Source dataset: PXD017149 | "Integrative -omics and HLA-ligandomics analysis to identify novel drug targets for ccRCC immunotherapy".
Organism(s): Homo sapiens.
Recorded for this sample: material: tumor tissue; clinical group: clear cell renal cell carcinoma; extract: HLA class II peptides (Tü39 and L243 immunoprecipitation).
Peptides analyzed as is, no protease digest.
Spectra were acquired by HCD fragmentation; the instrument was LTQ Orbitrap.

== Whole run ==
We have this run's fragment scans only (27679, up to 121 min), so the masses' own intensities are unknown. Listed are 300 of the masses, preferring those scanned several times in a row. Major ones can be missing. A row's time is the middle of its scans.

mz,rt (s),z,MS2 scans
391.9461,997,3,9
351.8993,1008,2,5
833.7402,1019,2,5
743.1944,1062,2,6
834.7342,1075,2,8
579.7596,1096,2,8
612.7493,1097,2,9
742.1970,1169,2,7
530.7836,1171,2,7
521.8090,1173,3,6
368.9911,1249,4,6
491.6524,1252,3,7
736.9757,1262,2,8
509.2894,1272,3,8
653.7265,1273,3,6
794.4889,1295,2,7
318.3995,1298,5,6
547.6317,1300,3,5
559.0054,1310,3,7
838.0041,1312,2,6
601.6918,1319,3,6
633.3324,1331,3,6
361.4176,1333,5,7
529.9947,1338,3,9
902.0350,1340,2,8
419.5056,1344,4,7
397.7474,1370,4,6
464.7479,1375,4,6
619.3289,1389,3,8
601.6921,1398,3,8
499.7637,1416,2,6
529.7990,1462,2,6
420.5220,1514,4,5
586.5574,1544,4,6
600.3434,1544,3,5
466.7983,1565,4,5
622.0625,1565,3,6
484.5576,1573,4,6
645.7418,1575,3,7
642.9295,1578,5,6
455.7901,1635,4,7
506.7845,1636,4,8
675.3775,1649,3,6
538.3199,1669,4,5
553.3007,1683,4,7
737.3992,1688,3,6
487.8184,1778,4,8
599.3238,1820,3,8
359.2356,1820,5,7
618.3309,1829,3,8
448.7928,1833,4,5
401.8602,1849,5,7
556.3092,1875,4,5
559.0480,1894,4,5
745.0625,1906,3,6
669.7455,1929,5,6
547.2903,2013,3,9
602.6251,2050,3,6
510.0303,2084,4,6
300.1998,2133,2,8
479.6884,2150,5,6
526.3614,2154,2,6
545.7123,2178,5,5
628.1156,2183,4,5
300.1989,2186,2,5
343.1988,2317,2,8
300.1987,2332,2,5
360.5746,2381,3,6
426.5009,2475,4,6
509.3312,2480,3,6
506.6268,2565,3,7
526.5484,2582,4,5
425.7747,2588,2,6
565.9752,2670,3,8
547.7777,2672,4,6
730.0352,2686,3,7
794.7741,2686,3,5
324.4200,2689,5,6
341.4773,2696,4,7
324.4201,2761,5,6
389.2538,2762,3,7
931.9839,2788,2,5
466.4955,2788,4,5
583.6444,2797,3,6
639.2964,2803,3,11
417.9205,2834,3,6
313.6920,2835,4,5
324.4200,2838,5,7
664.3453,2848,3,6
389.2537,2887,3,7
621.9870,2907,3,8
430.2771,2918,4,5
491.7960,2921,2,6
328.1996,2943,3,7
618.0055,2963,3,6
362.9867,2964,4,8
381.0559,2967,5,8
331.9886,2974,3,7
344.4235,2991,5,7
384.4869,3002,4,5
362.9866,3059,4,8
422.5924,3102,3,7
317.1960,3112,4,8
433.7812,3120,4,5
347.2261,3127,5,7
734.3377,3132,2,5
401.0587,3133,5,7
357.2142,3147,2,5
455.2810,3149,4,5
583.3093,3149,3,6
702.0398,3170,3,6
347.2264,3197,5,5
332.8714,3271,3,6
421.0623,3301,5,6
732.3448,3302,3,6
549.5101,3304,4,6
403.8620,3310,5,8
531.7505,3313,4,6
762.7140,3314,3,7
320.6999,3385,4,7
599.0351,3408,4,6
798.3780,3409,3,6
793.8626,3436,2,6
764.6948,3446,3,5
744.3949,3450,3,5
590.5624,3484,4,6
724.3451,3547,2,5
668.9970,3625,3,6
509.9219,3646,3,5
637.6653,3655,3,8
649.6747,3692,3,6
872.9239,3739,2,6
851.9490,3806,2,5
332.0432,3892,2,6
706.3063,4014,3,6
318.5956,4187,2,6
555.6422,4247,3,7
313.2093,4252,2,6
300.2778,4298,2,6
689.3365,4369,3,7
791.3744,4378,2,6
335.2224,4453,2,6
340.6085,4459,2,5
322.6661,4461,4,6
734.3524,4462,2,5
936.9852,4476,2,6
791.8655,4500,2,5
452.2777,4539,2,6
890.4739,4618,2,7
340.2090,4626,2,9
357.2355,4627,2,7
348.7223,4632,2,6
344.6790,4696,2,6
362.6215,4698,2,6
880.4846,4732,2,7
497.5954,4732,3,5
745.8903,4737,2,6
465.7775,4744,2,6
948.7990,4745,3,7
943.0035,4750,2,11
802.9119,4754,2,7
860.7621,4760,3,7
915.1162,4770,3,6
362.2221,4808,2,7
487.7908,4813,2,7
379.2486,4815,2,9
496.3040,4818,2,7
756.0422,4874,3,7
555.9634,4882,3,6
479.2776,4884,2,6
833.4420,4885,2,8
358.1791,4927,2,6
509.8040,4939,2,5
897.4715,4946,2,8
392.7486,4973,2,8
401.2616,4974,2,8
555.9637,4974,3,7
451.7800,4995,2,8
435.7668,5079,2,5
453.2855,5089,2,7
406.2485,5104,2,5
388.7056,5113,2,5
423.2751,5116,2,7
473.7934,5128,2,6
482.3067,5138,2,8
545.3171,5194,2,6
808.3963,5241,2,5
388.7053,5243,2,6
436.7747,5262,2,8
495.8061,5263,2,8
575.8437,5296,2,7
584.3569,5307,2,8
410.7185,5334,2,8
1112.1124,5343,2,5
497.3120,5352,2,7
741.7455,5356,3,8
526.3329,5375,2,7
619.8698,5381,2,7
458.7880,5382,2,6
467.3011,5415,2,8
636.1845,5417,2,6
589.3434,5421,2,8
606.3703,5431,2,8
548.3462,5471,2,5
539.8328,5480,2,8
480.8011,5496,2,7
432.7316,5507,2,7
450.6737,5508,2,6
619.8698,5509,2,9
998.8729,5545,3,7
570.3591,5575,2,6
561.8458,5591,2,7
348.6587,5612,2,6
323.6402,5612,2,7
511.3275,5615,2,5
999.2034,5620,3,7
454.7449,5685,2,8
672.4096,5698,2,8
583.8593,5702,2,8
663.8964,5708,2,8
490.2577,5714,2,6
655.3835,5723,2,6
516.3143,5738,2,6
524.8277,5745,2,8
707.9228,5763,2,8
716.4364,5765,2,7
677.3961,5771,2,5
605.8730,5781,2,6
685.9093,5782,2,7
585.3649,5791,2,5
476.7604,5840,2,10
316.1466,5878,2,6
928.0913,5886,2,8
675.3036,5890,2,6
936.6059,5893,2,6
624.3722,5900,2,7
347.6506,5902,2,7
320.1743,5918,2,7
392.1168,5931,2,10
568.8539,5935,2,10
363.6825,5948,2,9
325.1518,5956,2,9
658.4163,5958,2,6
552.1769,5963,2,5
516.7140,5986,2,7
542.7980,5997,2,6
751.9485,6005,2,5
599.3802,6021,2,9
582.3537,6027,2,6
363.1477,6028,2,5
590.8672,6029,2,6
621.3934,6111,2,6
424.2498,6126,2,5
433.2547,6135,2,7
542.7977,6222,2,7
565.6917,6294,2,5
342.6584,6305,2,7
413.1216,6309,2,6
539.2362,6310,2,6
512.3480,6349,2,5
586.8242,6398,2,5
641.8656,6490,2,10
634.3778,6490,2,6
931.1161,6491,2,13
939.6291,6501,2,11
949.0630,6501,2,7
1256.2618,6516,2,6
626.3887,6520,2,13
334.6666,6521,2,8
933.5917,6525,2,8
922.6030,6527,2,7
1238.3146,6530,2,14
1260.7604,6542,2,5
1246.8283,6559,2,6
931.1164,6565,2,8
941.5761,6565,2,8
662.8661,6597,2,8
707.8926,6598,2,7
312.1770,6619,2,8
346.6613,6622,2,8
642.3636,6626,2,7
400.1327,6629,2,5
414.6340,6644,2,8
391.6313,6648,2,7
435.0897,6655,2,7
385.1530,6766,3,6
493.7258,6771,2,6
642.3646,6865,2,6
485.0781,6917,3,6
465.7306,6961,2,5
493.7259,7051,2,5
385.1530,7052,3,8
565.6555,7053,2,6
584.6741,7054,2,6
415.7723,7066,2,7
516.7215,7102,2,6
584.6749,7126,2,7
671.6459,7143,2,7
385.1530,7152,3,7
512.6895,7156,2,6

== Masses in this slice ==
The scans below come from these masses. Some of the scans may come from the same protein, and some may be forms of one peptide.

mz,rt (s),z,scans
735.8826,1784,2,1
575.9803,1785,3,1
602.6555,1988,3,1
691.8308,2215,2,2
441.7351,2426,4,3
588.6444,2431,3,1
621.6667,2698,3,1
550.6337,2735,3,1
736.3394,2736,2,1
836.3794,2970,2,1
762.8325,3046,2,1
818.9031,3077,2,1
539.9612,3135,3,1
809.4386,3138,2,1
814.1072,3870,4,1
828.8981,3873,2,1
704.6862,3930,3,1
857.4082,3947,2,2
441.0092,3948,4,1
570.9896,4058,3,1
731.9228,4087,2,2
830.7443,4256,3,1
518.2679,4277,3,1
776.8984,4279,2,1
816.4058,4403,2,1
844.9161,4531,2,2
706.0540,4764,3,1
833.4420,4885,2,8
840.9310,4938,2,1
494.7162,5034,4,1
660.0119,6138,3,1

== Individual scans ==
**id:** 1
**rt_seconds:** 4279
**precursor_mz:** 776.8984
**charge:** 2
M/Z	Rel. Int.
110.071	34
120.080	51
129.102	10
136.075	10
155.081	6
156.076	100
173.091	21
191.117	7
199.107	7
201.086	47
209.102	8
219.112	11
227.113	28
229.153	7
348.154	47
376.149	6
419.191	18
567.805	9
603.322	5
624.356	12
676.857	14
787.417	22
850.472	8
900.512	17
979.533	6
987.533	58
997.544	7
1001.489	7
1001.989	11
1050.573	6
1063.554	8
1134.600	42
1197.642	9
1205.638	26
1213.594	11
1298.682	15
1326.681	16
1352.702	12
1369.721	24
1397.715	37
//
Fragment assignments:
156.076: y1
227.113: y2
624.356: y5
787.417: y6
987.533: y8
1134.600: y9
567.805: y9(2+)
1205.638: y10
603.322: y10(2+)
1352.702: y11
676.857: y11(2+)
201.086: b2
348.154: b3
419.191: b4
1213.594: b10
1326.681: b11
1397.715: b12
209.102: y2-H2O
173.091: a2
1298.682: a11
1369.721: a12
191.117: int FA-CO
219.112: int FA
110.071: H immonium
120.080: F immonium
136.075: Y immonium
Top hit: AEFAFSLYRQLAH
Assignment confidence: firm
Protein: Alpha-1-antitrypsin (SERPINA1, P01009)

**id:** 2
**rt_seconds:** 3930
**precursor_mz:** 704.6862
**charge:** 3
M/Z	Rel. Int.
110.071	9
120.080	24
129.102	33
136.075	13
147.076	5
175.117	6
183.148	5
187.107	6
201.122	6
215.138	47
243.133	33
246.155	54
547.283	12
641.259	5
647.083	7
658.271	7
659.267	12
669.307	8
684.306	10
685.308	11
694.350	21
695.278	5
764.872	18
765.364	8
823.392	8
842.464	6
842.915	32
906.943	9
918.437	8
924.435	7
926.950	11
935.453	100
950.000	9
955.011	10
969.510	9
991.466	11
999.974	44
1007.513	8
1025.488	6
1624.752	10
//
Fragment assignments:
175.117: y1
246.155: y2
547.283: y5
694.350: y6
823.392: y7
924.435: y8
1025.488: y9
764.872: y13(2+)
842.915: y15(2+)
906.943: y16(2+)
935.453: y17(2+)
999.974: y18(2+)
243.133: b2
991.466: y18-NH3(2+)
215.138: a2
187.107: int SV
120.080: F immonium
Top hit: IEGQGVFREATTEFSVDAR
Assignment confidence: firm
Protein: Filamin-A (FLNA, P21333)

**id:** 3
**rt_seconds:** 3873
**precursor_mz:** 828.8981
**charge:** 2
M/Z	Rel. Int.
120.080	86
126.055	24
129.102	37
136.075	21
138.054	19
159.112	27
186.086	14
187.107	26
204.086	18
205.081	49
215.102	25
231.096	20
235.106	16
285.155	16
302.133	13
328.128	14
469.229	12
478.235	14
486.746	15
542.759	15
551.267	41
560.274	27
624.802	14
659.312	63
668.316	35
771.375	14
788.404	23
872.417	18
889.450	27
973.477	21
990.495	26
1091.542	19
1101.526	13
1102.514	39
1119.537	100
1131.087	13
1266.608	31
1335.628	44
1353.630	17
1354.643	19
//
Fragment assignments:
205.081: y2
186.086: b2
285.155: b3
788.404: b7
889.450: b8
990.495: b9
1119.537: b10
560.274: b10(2+)
1266.608: b11
1353.630: b12
771.375: b7-NH3
872.417: b8-NH3
973.477: b9-NH3
486.746: b9-H2O(2+)
1101.526: b10-H2O
1102.514: b10-NH3
551.267: b10-H2O(2+)
624.802: b11-H2O(2+)
1335.628: b12-H2O
668.316: b12-H2O(2+)
1091.542: a10
159.112: int SV-CO
187.107: int SV
215.102: int VD
231.096: int TE
235.106: int FS
302.133: int EAT
120.080: F immonium
1354.643: b12 13C
Top hit: QGVFREATTEFSVDA
Assignment confidence: firm
Protein: Filamin-A (FLNA, P21333)

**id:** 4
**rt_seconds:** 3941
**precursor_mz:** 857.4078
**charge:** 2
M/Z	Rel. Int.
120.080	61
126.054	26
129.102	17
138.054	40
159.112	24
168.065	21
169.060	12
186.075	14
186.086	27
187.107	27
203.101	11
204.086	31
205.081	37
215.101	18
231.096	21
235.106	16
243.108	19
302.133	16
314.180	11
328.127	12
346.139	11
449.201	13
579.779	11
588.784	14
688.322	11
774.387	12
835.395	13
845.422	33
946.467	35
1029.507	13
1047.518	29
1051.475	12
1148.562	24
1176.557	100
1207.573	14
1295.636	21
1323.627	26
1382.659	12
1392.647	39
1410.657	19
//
Relative to scan 3, this peptide measures about 57.02 Da heavier. Recurring here: that scan's y2. Shifted by that mass: that scan's b2 to 243.108 (b3 here), b7 to 845.422 (b8 here), b8 to 946.467 (b9 here), b9 to 1047.518 (b10 here), b10 to 1176.557 (b11 here).
Fragment assignments:
205.081: y2
186.086: b2
243.108: b3
774.387: b7
845.422: b8
946.467: b9
1047.518: b10
1176.557: b11
588.784: b11(2+)
1323.627: b12
1410.657: b13
169.060: b2-NH3
1029.507: b10-H2O
579.779: b11-H2O(2+)
1392.647: b13-H2O
1148.562: a11
1295.636: a12
1382.659: a13
159.112: int SV-CO
187.107: int SV
203.101: int TT
215.101: int VD
231.096: int TE
235.106: int FS
302.133: int EAT
449.201: int FSVD
120.080: F immonium
Top hit: GQGVFREATTEFSVDA
Assignment confidence: firm
Protein: Filamin-A (FLNA, P21333)

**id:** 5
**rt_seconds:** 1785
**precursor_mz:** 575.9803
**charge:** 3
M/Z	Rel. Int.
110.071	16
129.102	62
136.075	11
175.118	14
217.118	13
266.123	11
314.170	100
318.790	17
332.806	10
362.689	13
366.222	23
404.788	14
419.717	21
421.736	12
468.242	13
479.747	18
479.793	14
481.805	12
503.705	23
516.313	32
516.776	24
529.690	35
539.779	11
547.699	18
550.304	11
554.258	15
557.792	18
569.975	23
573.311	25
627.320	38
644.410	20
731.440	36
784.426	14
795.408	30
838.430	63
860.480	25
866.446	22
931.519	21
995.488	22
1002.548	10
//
Fragment assignments:
175.118: y1
516.313: y4
644.410: y5
731.440: y6
366.222: y6(2+)
860.480: y7
931.519: y8
1002.548: y9
550.304: y10(2+)
784.426: y15(2+)
627.320: b7
362.689: b8(2+)
795.408: b9
866.446: b10
995.488: b11
421.736: y7-H2O(2+)
569.975: precursor-H2O(3+)
Top hit: SAPRSGAPAAESKEIVR
Assignment confidence: firm
Protein: 14 kDa phosphohistidine phosphatase (PHPT1, Q9NRX4)

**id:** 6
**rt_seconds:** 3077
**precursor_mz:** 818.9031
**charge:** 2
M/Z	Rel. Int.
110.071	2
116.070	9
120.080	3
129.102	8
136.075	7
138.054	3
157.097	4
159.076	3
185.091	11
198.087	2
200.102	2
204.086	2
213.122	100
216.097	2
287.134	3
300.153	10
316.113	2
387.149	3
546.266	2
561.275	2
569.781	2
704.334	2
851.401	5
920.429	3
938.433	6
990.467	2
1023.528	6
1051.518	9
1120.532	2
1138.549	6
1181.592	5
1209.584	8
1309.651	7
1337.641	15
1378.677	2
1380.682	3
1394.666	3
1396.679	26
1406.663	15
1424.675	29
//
Fragment assignments:
116.070: y1
213.122: y2
300.153: y3
546.266: b4
851.401: b7
938.433: b8
1051.518: b9
1138.549: b10
569.781: b10(2+)
1209.584: b11
1337.641: b12
1424.675: b13
920.429: b8-H2O
1120.532: b10-H2O
1406.663: b13-H2O
704.334: b13-NH3(2+)
1023.528: a9
1181.592: a11
1309.651: a12
1396.679: a13
157.097: int SP-CO
159.076: int AS
185.091: int SP
198.087: int QS-H2O
200.102: int AQ
216.097: int QS
287.134: int SAQ
136.075: Y immonium
Top hit: YPREYAASISAQSPP
Assignment confidence: firm
Protein: Protocadherin-16 (DCHS1, Q96JQ0)

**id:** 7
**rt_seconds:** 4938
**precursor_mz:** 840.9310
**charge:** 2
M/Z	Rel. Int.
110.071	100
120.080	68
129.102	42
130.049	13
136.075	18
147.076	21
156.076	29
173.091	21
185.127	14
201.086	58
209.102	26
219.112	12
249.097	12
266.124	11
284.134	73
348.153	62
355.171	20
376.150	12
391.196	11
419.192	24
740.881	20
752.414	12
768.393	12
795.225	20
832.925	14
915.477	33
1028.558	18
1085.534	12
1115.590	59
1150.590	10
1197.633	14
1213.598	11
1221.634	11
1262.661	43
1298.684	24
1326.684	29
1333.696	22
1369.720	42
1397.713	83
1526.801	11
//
Against scan 1, this peptide measures about 128.07 Da heavier. The peaks in common include scan 1's b2, b3, b4, b10, b11 and b12. Moved by the same mass: scan 1's y1 to 284.134 (y2 here), y2 to 355.171 (y3 here), y5 to 752.414 (y6 here), y6 to 915.477 (y7 here), y8 to 1115.590 (y9 here).
Fragment assignments:
147.076: y1
284.134: y2
355.171: y3
752.414: y6
915.477: y7
1028.558: y8
1115.590: y9
1262.661: y10
1333.696: y11
740.881: y12(2+)
201.086: b2
348.153: b3
419.192: b4
1085.534: b9
1213.598: b10
1326.684: b11
1397.713: b12
130.049: y1-NH3
266.124: y2-H2O
173.091: a2
391.196: a4
1298.684: a11
1369.720: a12
185.127: int LA
209.102: int AH
219.112: int FA
110.071: H immonium
120.080: F immonium
136.075: Y immonium
Top hit: AEFAFSLYRQLAHQ
Assignment confidence: firm
Protein: Alpha-1-antitrypsin (SERPINA1, P01009)

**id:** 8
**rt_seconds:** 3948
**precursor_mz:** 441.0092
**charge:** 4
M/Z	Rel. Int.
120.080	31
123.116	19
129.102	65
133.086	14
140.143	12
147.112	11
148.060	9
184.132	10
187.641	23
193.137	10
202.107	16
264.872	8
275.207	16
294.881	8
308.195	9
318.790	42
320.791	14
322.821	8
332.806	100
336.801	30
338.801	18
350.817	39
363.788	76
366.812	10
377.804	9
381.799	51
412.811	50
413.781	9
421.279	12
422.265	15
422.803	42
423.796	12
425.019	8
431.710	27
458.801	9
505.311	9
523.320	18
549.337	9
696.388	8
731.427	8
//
Fragment assignments:
147.112: y1
275.207: y2
187.641: y3(2+)
731.427: y6
129.102: y1-H2O
523.320: b5-H2O
120.080: F immonium
Top hit: EGLKLVDKFLEDVKK
Assignment confidence: fair
Protein: Alpha-1-antitrypsin (SERPINA1, P01009), if the peptide is right

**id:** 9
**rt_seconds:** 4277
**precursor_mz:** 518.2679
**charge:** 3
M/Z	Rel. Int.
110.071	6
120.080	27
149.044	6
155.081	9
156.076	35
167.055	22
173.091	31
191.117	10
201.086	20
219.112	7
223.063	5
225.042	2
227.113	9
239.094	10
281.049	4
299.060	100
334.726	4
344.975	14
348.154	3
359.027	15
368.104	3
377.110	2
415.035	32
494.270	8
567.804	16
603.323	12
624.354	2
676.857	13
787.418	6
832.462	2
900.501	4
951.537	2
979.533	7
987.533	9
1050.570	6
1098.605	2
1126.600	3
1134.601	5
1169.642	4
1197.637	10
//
Same neutral mass as scan 1, at another charge and at about the same time. Shared peaks include that scan's y2, y5, y6, y8, y9, y9(2+), y10(2+) and y11(2+).
Fragment assignments:
156.076: y1
227.113: y2
624.354: y5
787.418: y6
900.501: y7
987.533: y8
494.270: y8(2+)
1134.601: y9
567.804: y9(2+)
603.323: y10(2+)
676.857: y11(2+)
201.086: b2
348.154: b3
173.091: a2
191.117: int FA-CO
219.112: int FA
110.071: H immonium
120.080: F immonium
Top hit: AEFAFSLYRQLAH
Assignment confidence: firm
Protein: Alpha-1-antitrypsin (SERPINA1, P01009)

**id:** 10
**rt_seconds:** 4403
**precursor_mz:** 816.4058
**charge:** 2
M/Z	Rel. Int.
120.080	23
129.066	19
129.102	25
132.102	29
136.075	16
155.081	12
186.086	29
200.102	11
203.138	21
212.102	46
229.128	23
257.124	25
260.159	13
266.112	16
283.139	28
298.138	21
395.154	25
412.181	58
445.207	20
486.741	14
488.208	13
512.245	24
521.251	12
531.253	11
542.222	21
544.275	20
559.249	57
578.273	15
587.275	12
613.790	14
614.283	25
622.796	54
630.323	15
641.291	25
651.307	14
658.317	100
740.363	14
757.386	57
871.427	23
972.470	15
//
Fragment assignments:
132.102: y1
203.138: y2
260.159: y3
212.102: b2
283.139: b3
412.181: b4
559.249: b5
658.317: b6
757.386: b7
871.427: b8
972.470: b9
266.112: b3-NH3
395.154: b4-NH3
542.222: b5-NH3
641.291: b6-NH3
740.363: b7-NH3
531.253: a5
630.323: a6
129.066: int AG
186.086: int NA
200.102: int AGA
257.124: int AGAG
298.138: int PAE
445.207: int PAEF
544.275: int PAEFV
120.080: F immonium
Top hit: NPAEFVVNTSNAGAGAL
Assignment confidence: firm
Protein: Filamin-A (FLNA, P21333)

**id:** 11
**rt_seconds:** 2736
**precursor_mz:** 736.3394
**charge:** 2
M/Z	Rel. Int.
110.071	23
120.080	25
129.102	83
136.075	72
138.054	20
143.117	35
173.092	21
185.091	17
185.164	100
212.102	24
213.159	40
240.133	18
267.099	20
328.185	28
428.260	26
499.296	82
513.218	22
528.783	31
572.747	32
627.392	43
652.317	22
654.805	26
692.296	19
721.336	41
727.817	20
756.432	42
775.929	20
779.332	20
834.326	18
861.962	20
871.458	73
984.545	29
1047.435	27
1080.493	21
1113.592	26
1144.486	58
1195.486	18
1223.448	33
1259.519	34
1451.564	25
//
Fragment assignments:
267.099: y2
834.326: y7
1047.435: y9
1144.486: y10
572.747: y10(2+)
1259.519: y11
213.159: b2
328.185: b3
1080.493: y10-CH4SO
185.164: a2
727.817: precursor-NH3(2+)
692.296: int PNVDEH
110.071: H immonium
Top hit: IVDPNVDEHSVM[Oxidation]T
Assignment confidence: good
Protein: Filamin-A (FLNA, P21333) (or a close relative)

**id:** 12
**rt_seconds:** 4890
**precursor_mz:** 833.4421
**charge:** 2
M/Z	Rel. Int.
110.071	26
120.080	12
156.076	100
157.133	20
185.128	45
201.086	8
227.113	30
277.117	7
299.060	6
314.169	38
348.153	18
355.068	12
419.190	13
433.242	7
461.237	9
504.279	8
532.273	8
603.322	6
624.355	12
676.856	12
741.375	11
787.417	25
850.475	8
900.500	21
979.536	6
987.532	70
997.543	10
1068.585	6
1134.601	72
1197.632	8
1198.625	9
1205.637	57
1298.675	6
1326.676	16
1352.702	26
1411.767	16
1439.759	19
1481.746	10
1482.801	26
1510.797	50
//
Against scan 1, this peptide measures about 113.09 Da heavier. Recurring here: that scan's y5, y6, y8, y9, y10, y10(2+), y11 and y11(2+). Shifted by that mass: that scan's b2 to 314.169 (b3 here), b3 to 461.237 (b4 here), b4 to 532.273 (b5 here), b10 to 1326.676 (b11 here), b11 to 1439.759 (b12 here).
Fragment assignments:
156.076: y1
227.113: y2
624.355: y5
787.417: y6
900.500: y7
987.532: y8
1134.601: y9
1205.637: y10
603.322: y10(2+)
1352.702: y11
676.856: y11(2+)
1481.746: y12
741.375: y12(2+)
185.128: b2
314.169: b3
461.237: b4
532.273: b5
1198.625: b10
1326.676: b11
1439.759: b12
1510.797: b13
157.133: a2
433.242: a4
504.279: a5
1298.675: a11
1411.767: a12
1482.801: a13
201.086: int AE
277.117: int EF
348.153: int AEF
419.190: int AEFA
110.071: H immonium
120.080: F immonium
Top hit: LAEFAFSLYRQLAH
Assignment confidence: firm
Protein: Alpha-1-antitrypsin (SERPINA1, P01009)

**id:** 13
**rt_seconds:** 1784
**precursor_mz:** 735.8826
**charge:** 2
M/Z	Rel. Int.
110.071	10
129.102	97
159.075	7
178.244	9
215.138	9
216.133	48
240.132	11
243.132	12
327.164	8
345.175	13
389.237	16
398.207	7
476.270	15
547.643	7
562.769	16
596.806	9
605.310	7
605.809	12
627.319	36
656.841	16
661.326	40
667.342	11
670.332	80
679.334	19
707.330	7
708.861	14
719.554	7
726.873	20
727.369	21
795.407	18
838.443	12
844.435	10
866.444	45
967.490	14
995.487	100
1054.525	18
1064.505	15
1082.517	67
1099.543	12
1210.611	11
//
Compared with scan 5, this peptide measures about 255.17 Da lighter. Shared peaks include that scan's b7, b9, b10 and b11. Moved by the same mass, divided by the ion's charge: that scan's y5 to 389.237 (y3 here), y6 to 476.270 (y4 here), y7 to 605.310 (y5 here), y15(2+) to 656.841 (y13(2+) here).
Fragment assignments:
389.237: y3
476.270: y4
605.310: y5
844.435: y8
656.841: y13(2+)
159.075: b2
627.319: b7
795.407: b9
398.207: b9(2+)
866.444: b10
995.487: b11
1082.517: b12
1210.611: b13
605.809: b13(2+)
670.332: b14(2+)
243.132: y2-H2O
1064.505: b12-H2O
596.806: b13-H2O(2+)
661.326: b14-H2O(2+)
838.443: a10
967.490: a11
1054.525: a12
726.873: precursor-H2O(2+)
727.369: precursor-NH3(2+)
216.133: int SK
240.132: int APA
327.164: int ESK-H2O
345.175: int ESK
Top hit: SAPRSGAPAAESKEI
Assignment confidence: firm
Protein: 14 kDa phosphohistidine phosphatase (PHPT1, Q9NRX4)

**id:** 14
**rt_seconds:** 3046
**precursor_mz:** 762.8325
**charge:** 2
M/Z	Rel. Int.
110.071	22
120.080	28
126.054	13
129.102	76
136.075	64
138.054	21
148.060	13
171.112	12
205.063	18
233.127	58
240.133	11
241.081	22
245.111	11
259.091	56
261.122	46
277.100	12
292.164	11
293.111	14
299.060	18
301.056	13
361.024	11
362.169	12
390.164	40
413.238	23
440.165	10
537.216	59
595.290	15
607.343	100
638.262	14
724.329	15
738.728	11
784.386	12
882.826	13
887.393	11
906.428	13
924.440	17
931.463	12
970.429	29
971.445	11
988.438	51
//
Fragment assignments:
148.060: y1
277.100: y2
440.165: y3
537.216: y4
638.262: y5
205.063: b2
595.290: b5
724.329: b6
887.393: b7
988.438: b8
259.091: y2-H2O
924.440: b8-CH4SO
970.429: b8-H2O
362.169: int YTP
390.164: int PYE
136.075: Y immonium
Top hit: GM[Oxidation]YKVEYTPYEE
Assignment confidence: firm
Protein: Filamin-A (FLNA, P21333)

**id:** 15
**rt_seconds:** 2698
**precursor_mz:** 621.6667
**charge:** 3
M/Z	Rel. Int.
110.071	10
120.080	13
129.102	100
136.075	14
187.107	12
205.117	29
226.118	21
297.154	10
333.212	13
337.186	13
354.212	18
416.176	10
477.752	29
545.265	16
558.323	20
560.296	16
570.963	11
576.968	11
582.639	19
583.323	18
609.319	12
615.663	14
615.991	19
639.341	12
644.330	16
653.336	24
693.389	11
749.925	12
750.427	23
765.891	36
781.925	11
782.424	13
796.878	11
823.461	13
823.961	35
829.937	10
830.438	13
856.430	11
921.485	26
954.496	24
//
Fragment assignments:
205.117: y2
333.212: y3
558.323: y5
781.925: y13(2+)
583.323: y15(3+)
416.176: b4
921.485: b8
560.296: b10(2+)
653.336: b11(2+)
765.891: b13(2+)
829.937: b14(2+)
187.107: y2-H2O
644.330: b11-H2O(2+)
615.663: precursor-H2O(3+)
615.991: precursor-NH3(3+)
354.212: int PQK
110.071: H immonium
782.424: y13(2+) 13C
830.438: b14(2+) 13C
Top hit: DGKDVLRHPTWPQKSV
Assignment confidence: good
Protein: Collagen alpha-1(XVIII) chain (COL18A1, P39060)

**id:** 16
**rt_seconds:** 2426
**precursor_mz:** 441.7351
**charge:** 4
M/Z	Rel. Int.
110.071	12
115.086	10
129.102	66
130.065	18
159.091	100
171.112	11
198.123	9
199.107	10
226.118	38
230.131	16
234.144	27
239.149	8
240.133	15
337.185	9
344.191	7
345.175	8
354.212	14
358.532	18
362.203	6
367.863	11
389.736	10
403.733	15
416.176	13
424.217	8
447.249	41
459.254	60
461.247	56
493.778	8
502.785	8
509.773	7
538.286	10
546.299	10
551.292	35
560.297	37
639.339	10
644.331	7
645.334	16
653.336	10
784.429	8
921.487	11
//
Against scan 15, this peptide measures about 99.07 Da lighter. The peaks in common include scan 15's b4, b8, b10(2+) and b11(2+). Shifted by that mass: that scan's y3 to 234.144 (y2 here), y5 to 459.254 (y4 here).
Fragment assignments:
234.144: y2
362.203: y3
459.254: y4
230.131: y4(2+)
645.334: y5
416.176: b4
784.429: b7
921.487: b8
461.247: b8(2+)
509.773: b9(2+)
560.297: b10(2+)
653.336: b11(2+)
344.191: y3-H2O
345.175: y3-NH3
551.292: b10-H2O(2+)
644.331: b11-H2O(2+)
171.112: int PT-CO
198.123: int PQ-CO
199.107: int PT
226.118: int PQ
354.212: int PQK
110.071: H immonium
159.091: W immonium
Top hit: DGKDVLRHPTWPQKS
Assignment confidence: firm
Protein: Collagen alpha-1(XVIII) chain (COL18A1, P39060)

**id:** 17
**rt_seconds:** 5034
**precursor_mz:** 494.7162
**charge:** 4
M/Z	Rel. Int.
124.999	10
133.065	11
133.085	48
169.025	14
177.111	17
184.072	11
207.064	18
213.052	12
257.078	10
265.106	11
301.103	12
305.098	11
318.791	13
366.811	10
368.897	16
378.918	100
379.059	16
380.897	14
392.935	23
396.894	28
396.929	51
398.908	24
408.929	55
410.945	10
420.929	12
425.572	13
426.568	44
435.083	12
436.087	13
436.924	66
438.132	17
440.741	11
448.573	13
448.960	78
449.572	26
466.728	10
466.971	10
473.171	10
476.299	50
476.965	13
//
Fragment assignments: nothing assigned
Top hit: unassigned

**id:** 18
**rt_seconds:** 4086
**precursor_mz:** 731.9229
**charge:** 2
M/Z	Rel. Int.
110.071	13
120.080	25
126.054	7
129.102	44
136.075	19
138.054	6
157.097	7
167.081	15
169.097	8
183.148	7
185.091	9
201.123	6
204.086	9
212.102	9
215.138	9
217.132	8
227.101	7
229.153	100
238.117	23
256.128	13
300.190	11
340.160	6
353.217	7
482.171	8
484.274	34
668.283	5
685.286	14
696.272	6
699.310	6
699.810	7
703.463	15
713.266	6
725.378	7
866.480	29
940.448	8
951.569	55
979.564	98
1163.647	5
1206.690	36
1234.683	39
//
Fragment assignments:
229.153: y2
300.190: y3
484.274: y5
866.480: b9
979.564: b10
1163.647: b12
1234.683: b13
951.569: a10
1206.690: a13
157.097: int SP-CO
167.081: int SP-H2O
169.097: int PA
185.091: int SP
238.117: int SPA-H2O
256.128: int SPA
Top hit: NGLRAVSPAIPSAPL
Assignment confidence: good
Protein: E3 ubiquitin-protein ligase MGRN1 (MGRN1, O60291)

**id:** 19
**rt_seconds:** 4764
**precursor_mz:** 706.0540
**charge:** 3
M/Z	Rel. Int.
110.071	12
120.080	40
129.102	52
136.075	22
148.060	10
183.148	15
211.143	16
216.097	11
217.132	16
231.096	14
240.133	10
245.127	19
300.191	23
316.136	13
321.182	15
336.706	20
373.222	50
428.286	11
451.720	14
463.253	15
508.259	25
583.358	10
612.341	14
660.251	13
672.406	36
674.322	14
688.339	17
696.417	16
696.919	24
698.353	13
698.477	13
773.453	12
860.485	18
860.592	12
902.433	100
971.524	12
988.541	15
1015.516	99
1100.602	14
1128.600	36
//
Fragment assignments:
300.191: y3
428.286: y4
672.406: y6
336.706: y6(2+)
773.453: y7
860.485: y8
988.541: y9
674.322: b6
902.433: b8
451.720: b8(2+)
1015.516: b9
508.259: b9(2+)
1128.600: b10
971.524: y9-NH3
1100.602: a10
183.148: int PL-CO
211.143: int PL
216.097: int QS
217.132: int PF-CO
245.127: int PF
373.222: int PFK
583.358: int PFKPL
120.080: F immonium
Top hit: FSRPADLDLIQSTPFKPLA
Assignment confidence: firm
Protein: Mitochondrial fission factor (MFF, Q9GZY8)

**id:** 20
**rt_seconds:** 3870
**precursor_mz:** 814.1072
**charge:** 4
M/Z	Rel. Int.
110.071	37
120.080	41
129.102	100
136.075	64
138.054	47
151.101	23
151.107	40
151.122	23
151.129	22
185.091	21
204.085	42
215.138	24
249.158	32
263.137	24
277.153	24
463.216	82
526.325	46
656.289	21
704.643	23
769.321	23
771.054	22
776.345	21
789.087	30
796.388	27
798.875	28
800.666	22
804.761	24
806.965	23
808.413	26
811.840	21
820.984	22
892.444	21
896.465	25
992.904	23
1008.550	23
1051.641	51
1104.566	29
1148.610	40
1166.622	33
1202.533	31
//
Fragment assignments: nothing assigned
Top hit: unassigned

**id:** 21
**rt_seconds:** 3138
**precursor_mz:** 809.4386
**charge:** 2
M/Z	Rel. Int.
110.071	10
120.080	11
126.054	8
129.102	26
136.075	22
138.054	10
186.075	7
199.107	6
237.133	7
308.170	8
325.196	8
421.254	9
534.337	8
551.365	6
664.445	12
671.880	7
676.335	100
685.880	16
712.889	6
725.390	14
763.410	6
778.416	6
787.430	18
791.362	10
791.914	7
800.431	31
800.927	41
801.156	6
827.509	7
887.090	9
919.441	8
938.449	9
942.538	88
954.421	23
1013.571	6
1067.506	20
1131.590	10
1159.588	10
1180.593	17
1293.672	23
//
Fragment assignments:
676.335: y7
791.362: y8
954.421: y9
1067.506: y10
1180.593: y11
1293.672: y12
725.390: y13(2+)
325.196: b3
551.365: b5
664.445: b6
827.509: b7
942.538: b8
1013.571: b9
685.880: b12(2+)
308.170: b3-NH3
421.254: b4-NH3
534.337: b5-NH3
712.889: b13-NH3(2+)
763.410: b14-NH3(2+)
800.431: precursor-H2O(2+)
800.927: precursor-NH3(2+)
136.075: Y immonium
Top hit: APRLLIYDASNRATG
Assignment confidence: firm
Protein: Immunoglobulin kappa variable 3D-11 (IGKV3D-11, A0A0A0MRZ8) (or a close relative)

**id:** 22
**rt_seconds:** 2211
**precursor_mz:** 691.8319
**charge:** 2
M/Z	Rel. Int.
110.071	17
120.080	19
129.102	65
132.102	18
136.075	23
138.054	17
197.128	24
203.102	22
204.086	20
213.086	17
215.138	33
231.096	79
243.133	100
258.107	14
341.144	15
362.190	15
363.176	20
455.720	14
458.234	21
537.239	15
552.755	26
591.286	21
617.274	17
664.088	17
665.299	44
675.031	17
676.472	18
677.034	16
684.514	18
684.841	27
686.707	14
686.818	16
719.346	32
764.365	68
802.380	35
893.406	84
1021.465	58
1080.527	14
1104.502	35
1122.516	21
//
Fragment assignments:
132.102: y1
362.190: y3
1080.527: y9
537.239: b5
665.299: b6
764.365: b7
893.406: b8
1021.465: b9
1122.516: b10
243.133: y2-H2O
1104.502: b10-H2O
552.755: b10-H2O(2+)
617.274: b11-H2O(2+)
203.102: int TE-CO
213.086: int TE-H2O
231.096: int TE
258.107: int EQ
363.176: int QPH
591.286: int PHQVE
719.346: int PHQVEQ
110.071: H immonium
Top hit: SSQPHQVEQTEL
Assignment confidence: firm
Protein: Caprin-1 (CAPRIN1, Q14444)

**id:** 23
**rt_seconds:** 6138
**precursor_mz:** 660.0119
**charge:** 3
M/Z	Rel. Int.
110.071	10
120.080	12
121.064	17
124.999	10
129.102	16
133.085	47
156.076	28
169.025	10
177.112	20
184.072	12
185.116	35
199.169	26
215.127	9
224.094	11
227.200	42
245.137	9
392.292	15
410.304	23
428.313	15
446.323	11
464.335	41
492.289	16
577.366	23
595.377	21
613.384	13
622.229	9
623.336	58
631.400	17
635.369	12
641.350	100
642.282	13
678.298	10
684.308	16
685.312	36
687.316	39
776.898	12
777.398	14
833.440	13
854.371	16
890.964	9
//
Fragment assignments:
156.076: y1
776.898: y13(2+)
833.440: y14(2+)
110.071: H immonium
120.080: F immonium
777.398: y13(2+) 13C
Top hit: TPNLAEFAFSLYRQLAH
Assignment confidence: tentative
Protein: Alpha-1-antitrypsin (SERPINA1, P01009), if the peptide is right

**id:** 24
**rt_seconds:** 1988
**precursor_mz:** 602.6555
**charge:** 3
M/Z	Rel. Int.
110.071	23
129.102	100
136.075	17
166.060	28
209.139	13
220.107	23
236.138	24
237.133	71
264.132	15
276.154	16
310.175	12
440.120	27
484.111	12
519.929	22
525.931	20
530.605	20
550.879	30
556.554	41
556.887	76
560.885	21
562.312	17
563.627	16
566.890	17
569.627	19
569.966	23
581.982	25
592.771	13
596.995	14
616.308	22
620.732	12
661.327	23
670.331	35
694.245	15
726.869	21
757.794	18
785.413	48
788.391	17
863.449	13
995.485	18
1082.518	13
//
Fragment assignments:
785.413: y16(2+)
569.627: y17(3+)
237.133: b2
863.449: b9
616.308: b13(2+)
788.391: b16(2+)
209.139: a2
110.071: H immonium
569.966: y17(3+) 13C
Top hit: VHSAPRSGAPAAESKEIV
Assignment confidence: tentative
Protein: 14 kDa phosphohistidine phosphatase (PHPT1, Q9NRX4), if the peptide is right

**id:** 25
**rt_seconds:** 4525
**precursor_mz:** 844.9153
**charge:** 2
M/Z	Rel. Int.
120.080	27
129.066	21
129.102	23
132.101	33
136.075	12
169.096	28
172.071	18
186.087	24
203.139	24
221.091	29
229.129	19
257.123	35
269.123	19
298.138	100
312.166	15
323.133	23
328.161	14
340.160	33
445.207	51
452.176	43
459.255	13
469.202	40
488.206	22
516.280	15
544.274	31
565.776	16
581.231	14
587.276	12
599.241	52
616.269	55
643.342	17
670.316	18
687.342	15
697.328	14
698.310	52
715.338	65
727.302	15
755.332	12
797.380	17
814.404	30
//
Compared with scan 10, this peptide measures about 57.02 Da heavier. Recurring here: scan 10's y1 and y2. Moved by the same mass: that scan's b2 to 269.123 (b3 here), b3 to 340.160 (b4 here), b4 to 469.202 (b5 here), b5 to 616.269 (b6 here), b6 to 715.338 (b7 here).
Fragment assignments:
132.101: y1
203.139: y2
459.255: y6
172.071: b2
269.123: b3
340.160: b4
469.202: b5
616.269: b6
715.338: b7
814.404: b8
323.133: b4-NH3
452.176: b5-NH3
599.241: b6-NH3
697.328: b7-H2O
698.310: b7-NH3
797.380: b8-NH3
312.166: a4
687.342: a7
129.066: int AG
169.096: int PA
186.087: int NA
257.123: int AGAG
298.138: int PAE
445.207: int PAEF
544.274: int PAEFV
643.342: int PAEFVV
120.080: F immonium
Top hit: GNPAEFVVNTSNAGAGAL
Assignment confidence: firm
Protein: Filamin-A (FLNA, P21333)

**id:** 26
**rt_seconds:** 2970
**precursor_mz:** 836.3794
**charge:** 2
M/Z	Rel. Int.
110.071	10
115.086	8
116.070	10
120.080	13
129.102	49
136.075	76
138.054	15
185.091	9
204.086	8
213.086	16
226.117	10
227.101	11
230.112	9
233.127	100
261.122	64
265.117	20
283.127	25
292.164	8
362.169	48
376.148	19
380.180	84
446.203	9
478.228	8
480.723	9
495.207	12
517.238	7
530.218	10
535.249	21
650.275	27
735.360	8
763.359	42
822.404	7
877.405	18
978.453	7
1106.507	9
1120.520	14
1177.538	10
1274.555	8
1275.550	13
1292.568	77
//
Fragment assignments:
283.127: y2
380.180: y3
495.207: y4
535.249: b5
650.275: b6
763.359: b7
877.405: b8
978.453: b9
1106.507: b10
1177.538: b11
1292.568: b12
265.117: y2-H2O
362.169: y3-H2O
446.203: b4-H2O
517.238: b5-H2O
480.723: b9-H2O(2+)
1274.555: b12-H2O
1275.550: b12-NH3
735.360: a7
185.091: int DP-CO
213.086: int DP
230.112: int TQ
233.127: int PY-CO
261.122: int PY
292.164: int YK
376.148: int DPY
478.228: int DYKA
136.075: Y immonium
Top hit: GDYKADINTQADPYT
Assignment confidence: firm
Protein: SLAM family member 5 (CD84, Q9UIB8)

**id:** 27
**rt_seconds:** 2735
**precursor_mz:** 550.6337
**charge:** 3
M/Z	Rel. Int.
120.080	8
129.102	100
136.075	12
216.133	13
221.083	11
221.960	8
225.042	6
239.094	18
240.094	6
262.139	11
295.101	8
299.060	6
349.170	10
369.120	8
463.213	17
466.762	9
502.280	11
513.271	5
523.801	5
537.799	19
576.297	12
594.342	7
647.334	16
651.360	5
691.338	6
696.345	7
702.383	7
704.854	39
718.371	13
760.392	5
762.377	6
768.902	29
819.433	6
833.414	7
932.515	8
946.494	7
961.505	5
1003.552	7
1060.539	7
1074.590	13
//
Fragment assignments:
262.139: y2
349.170: y3
463.213: y4
576.297: y5
647.334: y6
718.371: y7
704.854: y12(2+)
768.902: y13(2+)
932.515: b7
466.762: b7(2+)
1003.552: b8
502.280: b8(2+)
1074.590: b9
537.799: b9(2+)
594.342: b10(2+)
651.360: b11(2+)
696.345: y12-NH3(2+)
760.392: y13-NH3(2+)
216.133: int SK
136.075: Y immonium
Top hit: IKLREYEAALNSKD
Assignment confidence: firm
Protein: Lamin-B1 (LMNB1, P20700)

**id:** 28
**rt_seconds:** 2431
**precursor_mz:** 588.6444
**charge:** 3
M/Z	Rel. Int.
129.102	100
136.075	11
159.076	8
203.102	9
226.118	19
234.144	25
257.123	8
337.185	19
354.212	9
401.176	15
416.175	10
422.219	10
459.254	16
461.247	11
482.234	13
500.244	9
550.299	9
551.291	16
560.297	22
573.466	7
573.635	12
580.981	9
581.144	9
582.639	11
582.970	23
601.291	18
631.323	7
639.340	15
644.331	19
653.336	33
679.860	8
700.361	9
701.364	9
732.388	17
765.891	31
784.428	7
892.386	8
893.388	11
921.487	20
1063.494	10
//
The same neutral mass as scan 16, in a different charge state and at about the same time. Shared peaks include that scan's b4, b7, b8, b8(2+), b10(2+), b11(2+), y2 and y4.
Fragment assignments:
234.144: y2
459.254: y4
422.219: y7(2+)
732.388: y12(2+)
550.299: y14(3+)
416.175: b4
784.428: b7
921.487: b8
461.247: b8(2+)
560.297: b10(2+)
653.336: b11(2+)
765.891: b13(2+)
482.234: y8-NH3(2+)
551.291: b10-H2O(2+)
644.331: b11-H2O(2+)
582.639: precursor-H2O(3+)
582.970: precursor-NH3(3+)
226.118: int PQ
354.212: int PQK
Top hit: DGKDVLRHPTWPQKS
Assignment confidence: firm
Protein: Collagen alpha-1(XVIII) chain (COL18A1, P39060)
Apparently also in the isolation window: TGENYRGNVAVTVSGHT, 3+, precursor 587.96. Ions: b2 159.076, y2 257.123, y4 401.176, y5 500.244, y6 601.291, y7 700.361, b8 892.386

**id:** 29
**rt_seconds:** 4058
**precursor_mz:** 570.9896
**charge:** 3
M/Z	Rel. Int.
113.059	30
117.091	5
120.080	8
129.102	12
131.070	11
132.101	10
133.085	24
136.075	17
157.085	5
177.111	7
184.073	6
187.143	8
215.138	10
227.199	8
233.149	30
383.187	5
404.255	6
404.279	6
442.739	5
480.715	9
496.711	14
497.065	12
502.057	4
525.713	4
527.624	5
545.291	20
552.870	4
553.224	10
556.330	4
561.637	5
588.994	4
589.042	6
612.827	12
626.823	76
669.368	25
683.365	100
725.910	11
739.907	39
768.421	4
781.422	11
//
Fragment assignments:
132.101: y1
233.149: y2
556.330: b4
545.291: b9(2+)
626.823: b10(2+)
683.365: b11(2+)
739.907: b12(2+)
215.138: y2-H2O
781.422: b13-H2O(2+)
120.080: F immonium
136.075: Y immonium
Top hit: RRKDFVSEAYLITL
Assignment confidence: tentative
Not ruled out: RRKDFVSEAYLLTL (tentative)
The I/L forms fit the peaks equally well.
Protein: Cytoplasmic FMR1-interacting protein 1 (CYFIP1, Q7L576) (or a close relative)

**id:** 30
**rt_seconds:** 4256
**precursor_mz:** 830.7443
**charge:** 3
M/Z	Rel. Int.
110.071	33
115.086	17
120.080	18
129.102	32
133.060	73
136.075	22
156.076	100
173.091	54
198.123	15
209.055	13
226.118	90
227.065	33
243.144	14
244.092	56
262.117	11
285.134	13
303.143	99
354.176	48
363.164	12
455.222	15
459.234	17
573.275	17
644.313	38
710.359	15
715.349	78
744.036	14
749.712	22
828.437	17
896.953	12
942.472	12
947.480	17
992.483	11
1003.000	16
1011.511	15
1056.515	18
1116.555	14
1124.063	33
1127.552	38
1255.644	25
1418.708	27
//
Fragment assignments:
156.076: y1
303.143: y2
459.234: y4
573.275: y5
644.313: y6
715.349: y7
828.437: y8
942.472: y9
1056.515: y10
1127.552: y11
1255.644: y12
1418.708: y13
896.953: y16(2+)
947.480: y17(2+)
1011.511: y18(2+)
1124.063: y20(2+)
749.712: y20(3+)
244.092: b2
285.134: y2-H2O
1003.000: y18-NH3(2+)
227.065: b2-NH3
198.123: int QP-CO
226.118: int QP
262.117: int FN
354.176: int QPQ
363.164: int TFN
455.222: int PQQT
110.071: H immonium
120.080: F immonium
136.075: Y immonium
Top hit: DQPQQTFNIYKANNIAANGVFH
Assignment confidence: firm
Protein: Stabilin-1 (STAB1, Q9NY15)

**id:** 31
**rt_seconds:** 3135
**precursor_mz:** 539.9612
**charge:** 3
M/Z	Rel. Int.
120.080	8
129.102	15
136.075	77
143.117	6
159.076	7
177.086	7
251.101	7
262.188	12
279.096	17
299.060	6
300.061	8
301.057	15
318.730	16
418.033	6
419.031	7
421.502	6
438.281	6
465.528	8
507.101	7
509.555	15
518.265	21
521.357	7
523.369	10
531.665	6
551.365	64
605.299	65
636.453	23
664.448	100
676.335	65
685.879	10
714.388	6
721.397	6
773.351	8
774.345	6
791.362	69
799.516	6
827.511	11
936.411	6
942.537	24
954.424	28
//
The same neutral mass as scan 21, at another charge and at about the same time. Recurring here: scan 21's b5, b6, b7, b8, b12(2+), y7, y8 and y9.
Fragment assignments:
177.086: y2
518.265: y5
605.299: y6
676.335: y7
791.362: y8
954.424: y9
438.281: b4
551.365: b5
664.448: b6
827.511: b7
942.537: b8
685.879: b12(2+)
721.397: b13(2+)
159.076: y2-H2O
773.351: y8-H2O
936.411: y9-H2O
523.369: a5
636.453: a6
799.516: a7
251.101: int YD-CO
279.096: int YD
136.075: Y immonium
Top hit: APRLLIYDASNRATG
Assignment confidence: firm
Protein: Immunoglobulin kappa variable 3D-11 (IGKV3D-11, A0A0A0MRZ8) (or a close relative)

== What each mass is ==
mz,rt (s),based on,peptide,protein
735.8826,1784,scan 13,SAPRSGAPAAESKEI,PHPT1
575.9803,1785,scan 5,SAPRSGAPAAESKEIVR,PHPT1
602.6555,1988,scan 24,VHSAPRSGAPAAESKEIV (uncertain),"PHPT1, if the peptide is right"
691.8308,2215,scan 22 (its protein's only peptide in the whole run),SSQPHQVEQTEL,CAPRIN1 (rests on one peptide)
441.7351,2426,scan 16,DGKDVLRHPTWPQKS,COL18A1
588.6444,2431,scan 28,DGKDVLRHPTWPQKS,COL18A1
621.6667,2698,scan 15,DGKDVLRHPTWPQKSV,COL18A1
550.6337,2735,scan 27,IKLREYEAALNSKD,LMNB1
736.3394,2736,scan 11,IVDPNVDEHSVM[Oxidation]T,FLNA (or a close relative)
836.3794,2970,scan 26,GDYKADINTQADPYT,CD84
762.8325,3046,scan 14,GM[Oxidation]YKVEYTPYEE,FLNA
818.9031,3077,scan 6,YPREYAASISAQSPP,DCHS1
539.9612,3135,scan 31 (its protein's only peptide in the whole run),APRLLIYDASNRATG,IGKV3D-11 (or a close relative) (rests on one peptide)
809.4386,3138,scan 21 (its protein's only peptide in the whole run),APRLLIYDASNRATG,IGKV3D-11 (or a close relative) (rests on one peptide)
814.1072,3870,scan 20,unassigned,-
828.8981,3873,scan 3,QGVFREATTEFSVDA,FLNA
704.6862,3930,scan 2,IEGQGVFREATTEFSVDAR,FLNA
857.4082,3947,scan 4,GQGVFREATTEFSVDA,FLNA
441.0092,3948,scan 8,EGLKLVDKFLEDVKK (uncertain),"SERPINA1, if the peptide is right"
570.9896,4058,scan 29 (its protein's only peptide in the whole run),RRKDFVSEAYLITL (I or L uncertain),CYFIP1 (or a close relative) (rests on one peptide)
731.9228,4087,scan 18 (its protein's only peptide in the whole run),NGLRAVSPAIPSAPL,MGRN1 (rests on one peptide)
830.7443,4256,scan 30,DQPQQTFNIYKANNIAANGVFH,STAB1
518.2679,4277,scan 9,AEFAFSLYRQLAH,SERPINA1
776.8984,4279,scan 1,AEFAFSLYRQLAH,SERPINA1
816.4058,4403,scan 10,NPAEFVVNTSNAGAGAL,FLNA
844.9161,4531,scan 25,GNPAEFVVNTSNAGAGAL,FLNA
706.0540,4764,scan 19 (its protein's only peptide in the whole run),FSRPADLDLIQSTPFKPLA,MFF (rests on one peptide)
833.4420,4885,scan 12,LAEFAFSLYRQLAH,SERPINA1
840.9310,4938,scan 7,AEFAFSLYRQLAHQ,SERPINA1
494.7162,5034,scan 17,unassigned,-
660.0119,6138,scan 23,TPNLAEFAFSLYRQLAH (uncertain),"SERPINA1, if the peptide is right"

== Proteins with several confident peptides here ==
- Scans 1, 7, 9 and 12: 3 peptides of Alpha-1-antitrypsin (SERPINA1, P01009). These scans cover residues 54-68 of its 418 residues. Scans 8 and 23 may belong here too.
- Scans 2, 3, 4, 10, 11, 14 and 25: 7 peptides of Filamin-A (FLNA, P21333). These scans cover residues 247-259, 1265-1283, 1315-1326 and 2445-2462 of its 2647 residues. 1 of the peptides could also come from a close relative.
- Scans 5 and 13: 2 peptides of 14 kDa phosphohistidine phosphatase (PHPT1, Q9NRX4). These scans cover residues 29-45 of its 125 residues. Scan 24 may belong here too.
- Scans 15, 16 and 28: 2 peptides of Collagen alpha-1(XVIII) chain (COL18A1, P39060). These scans cover residues 1675-1690 of its 1754 residues.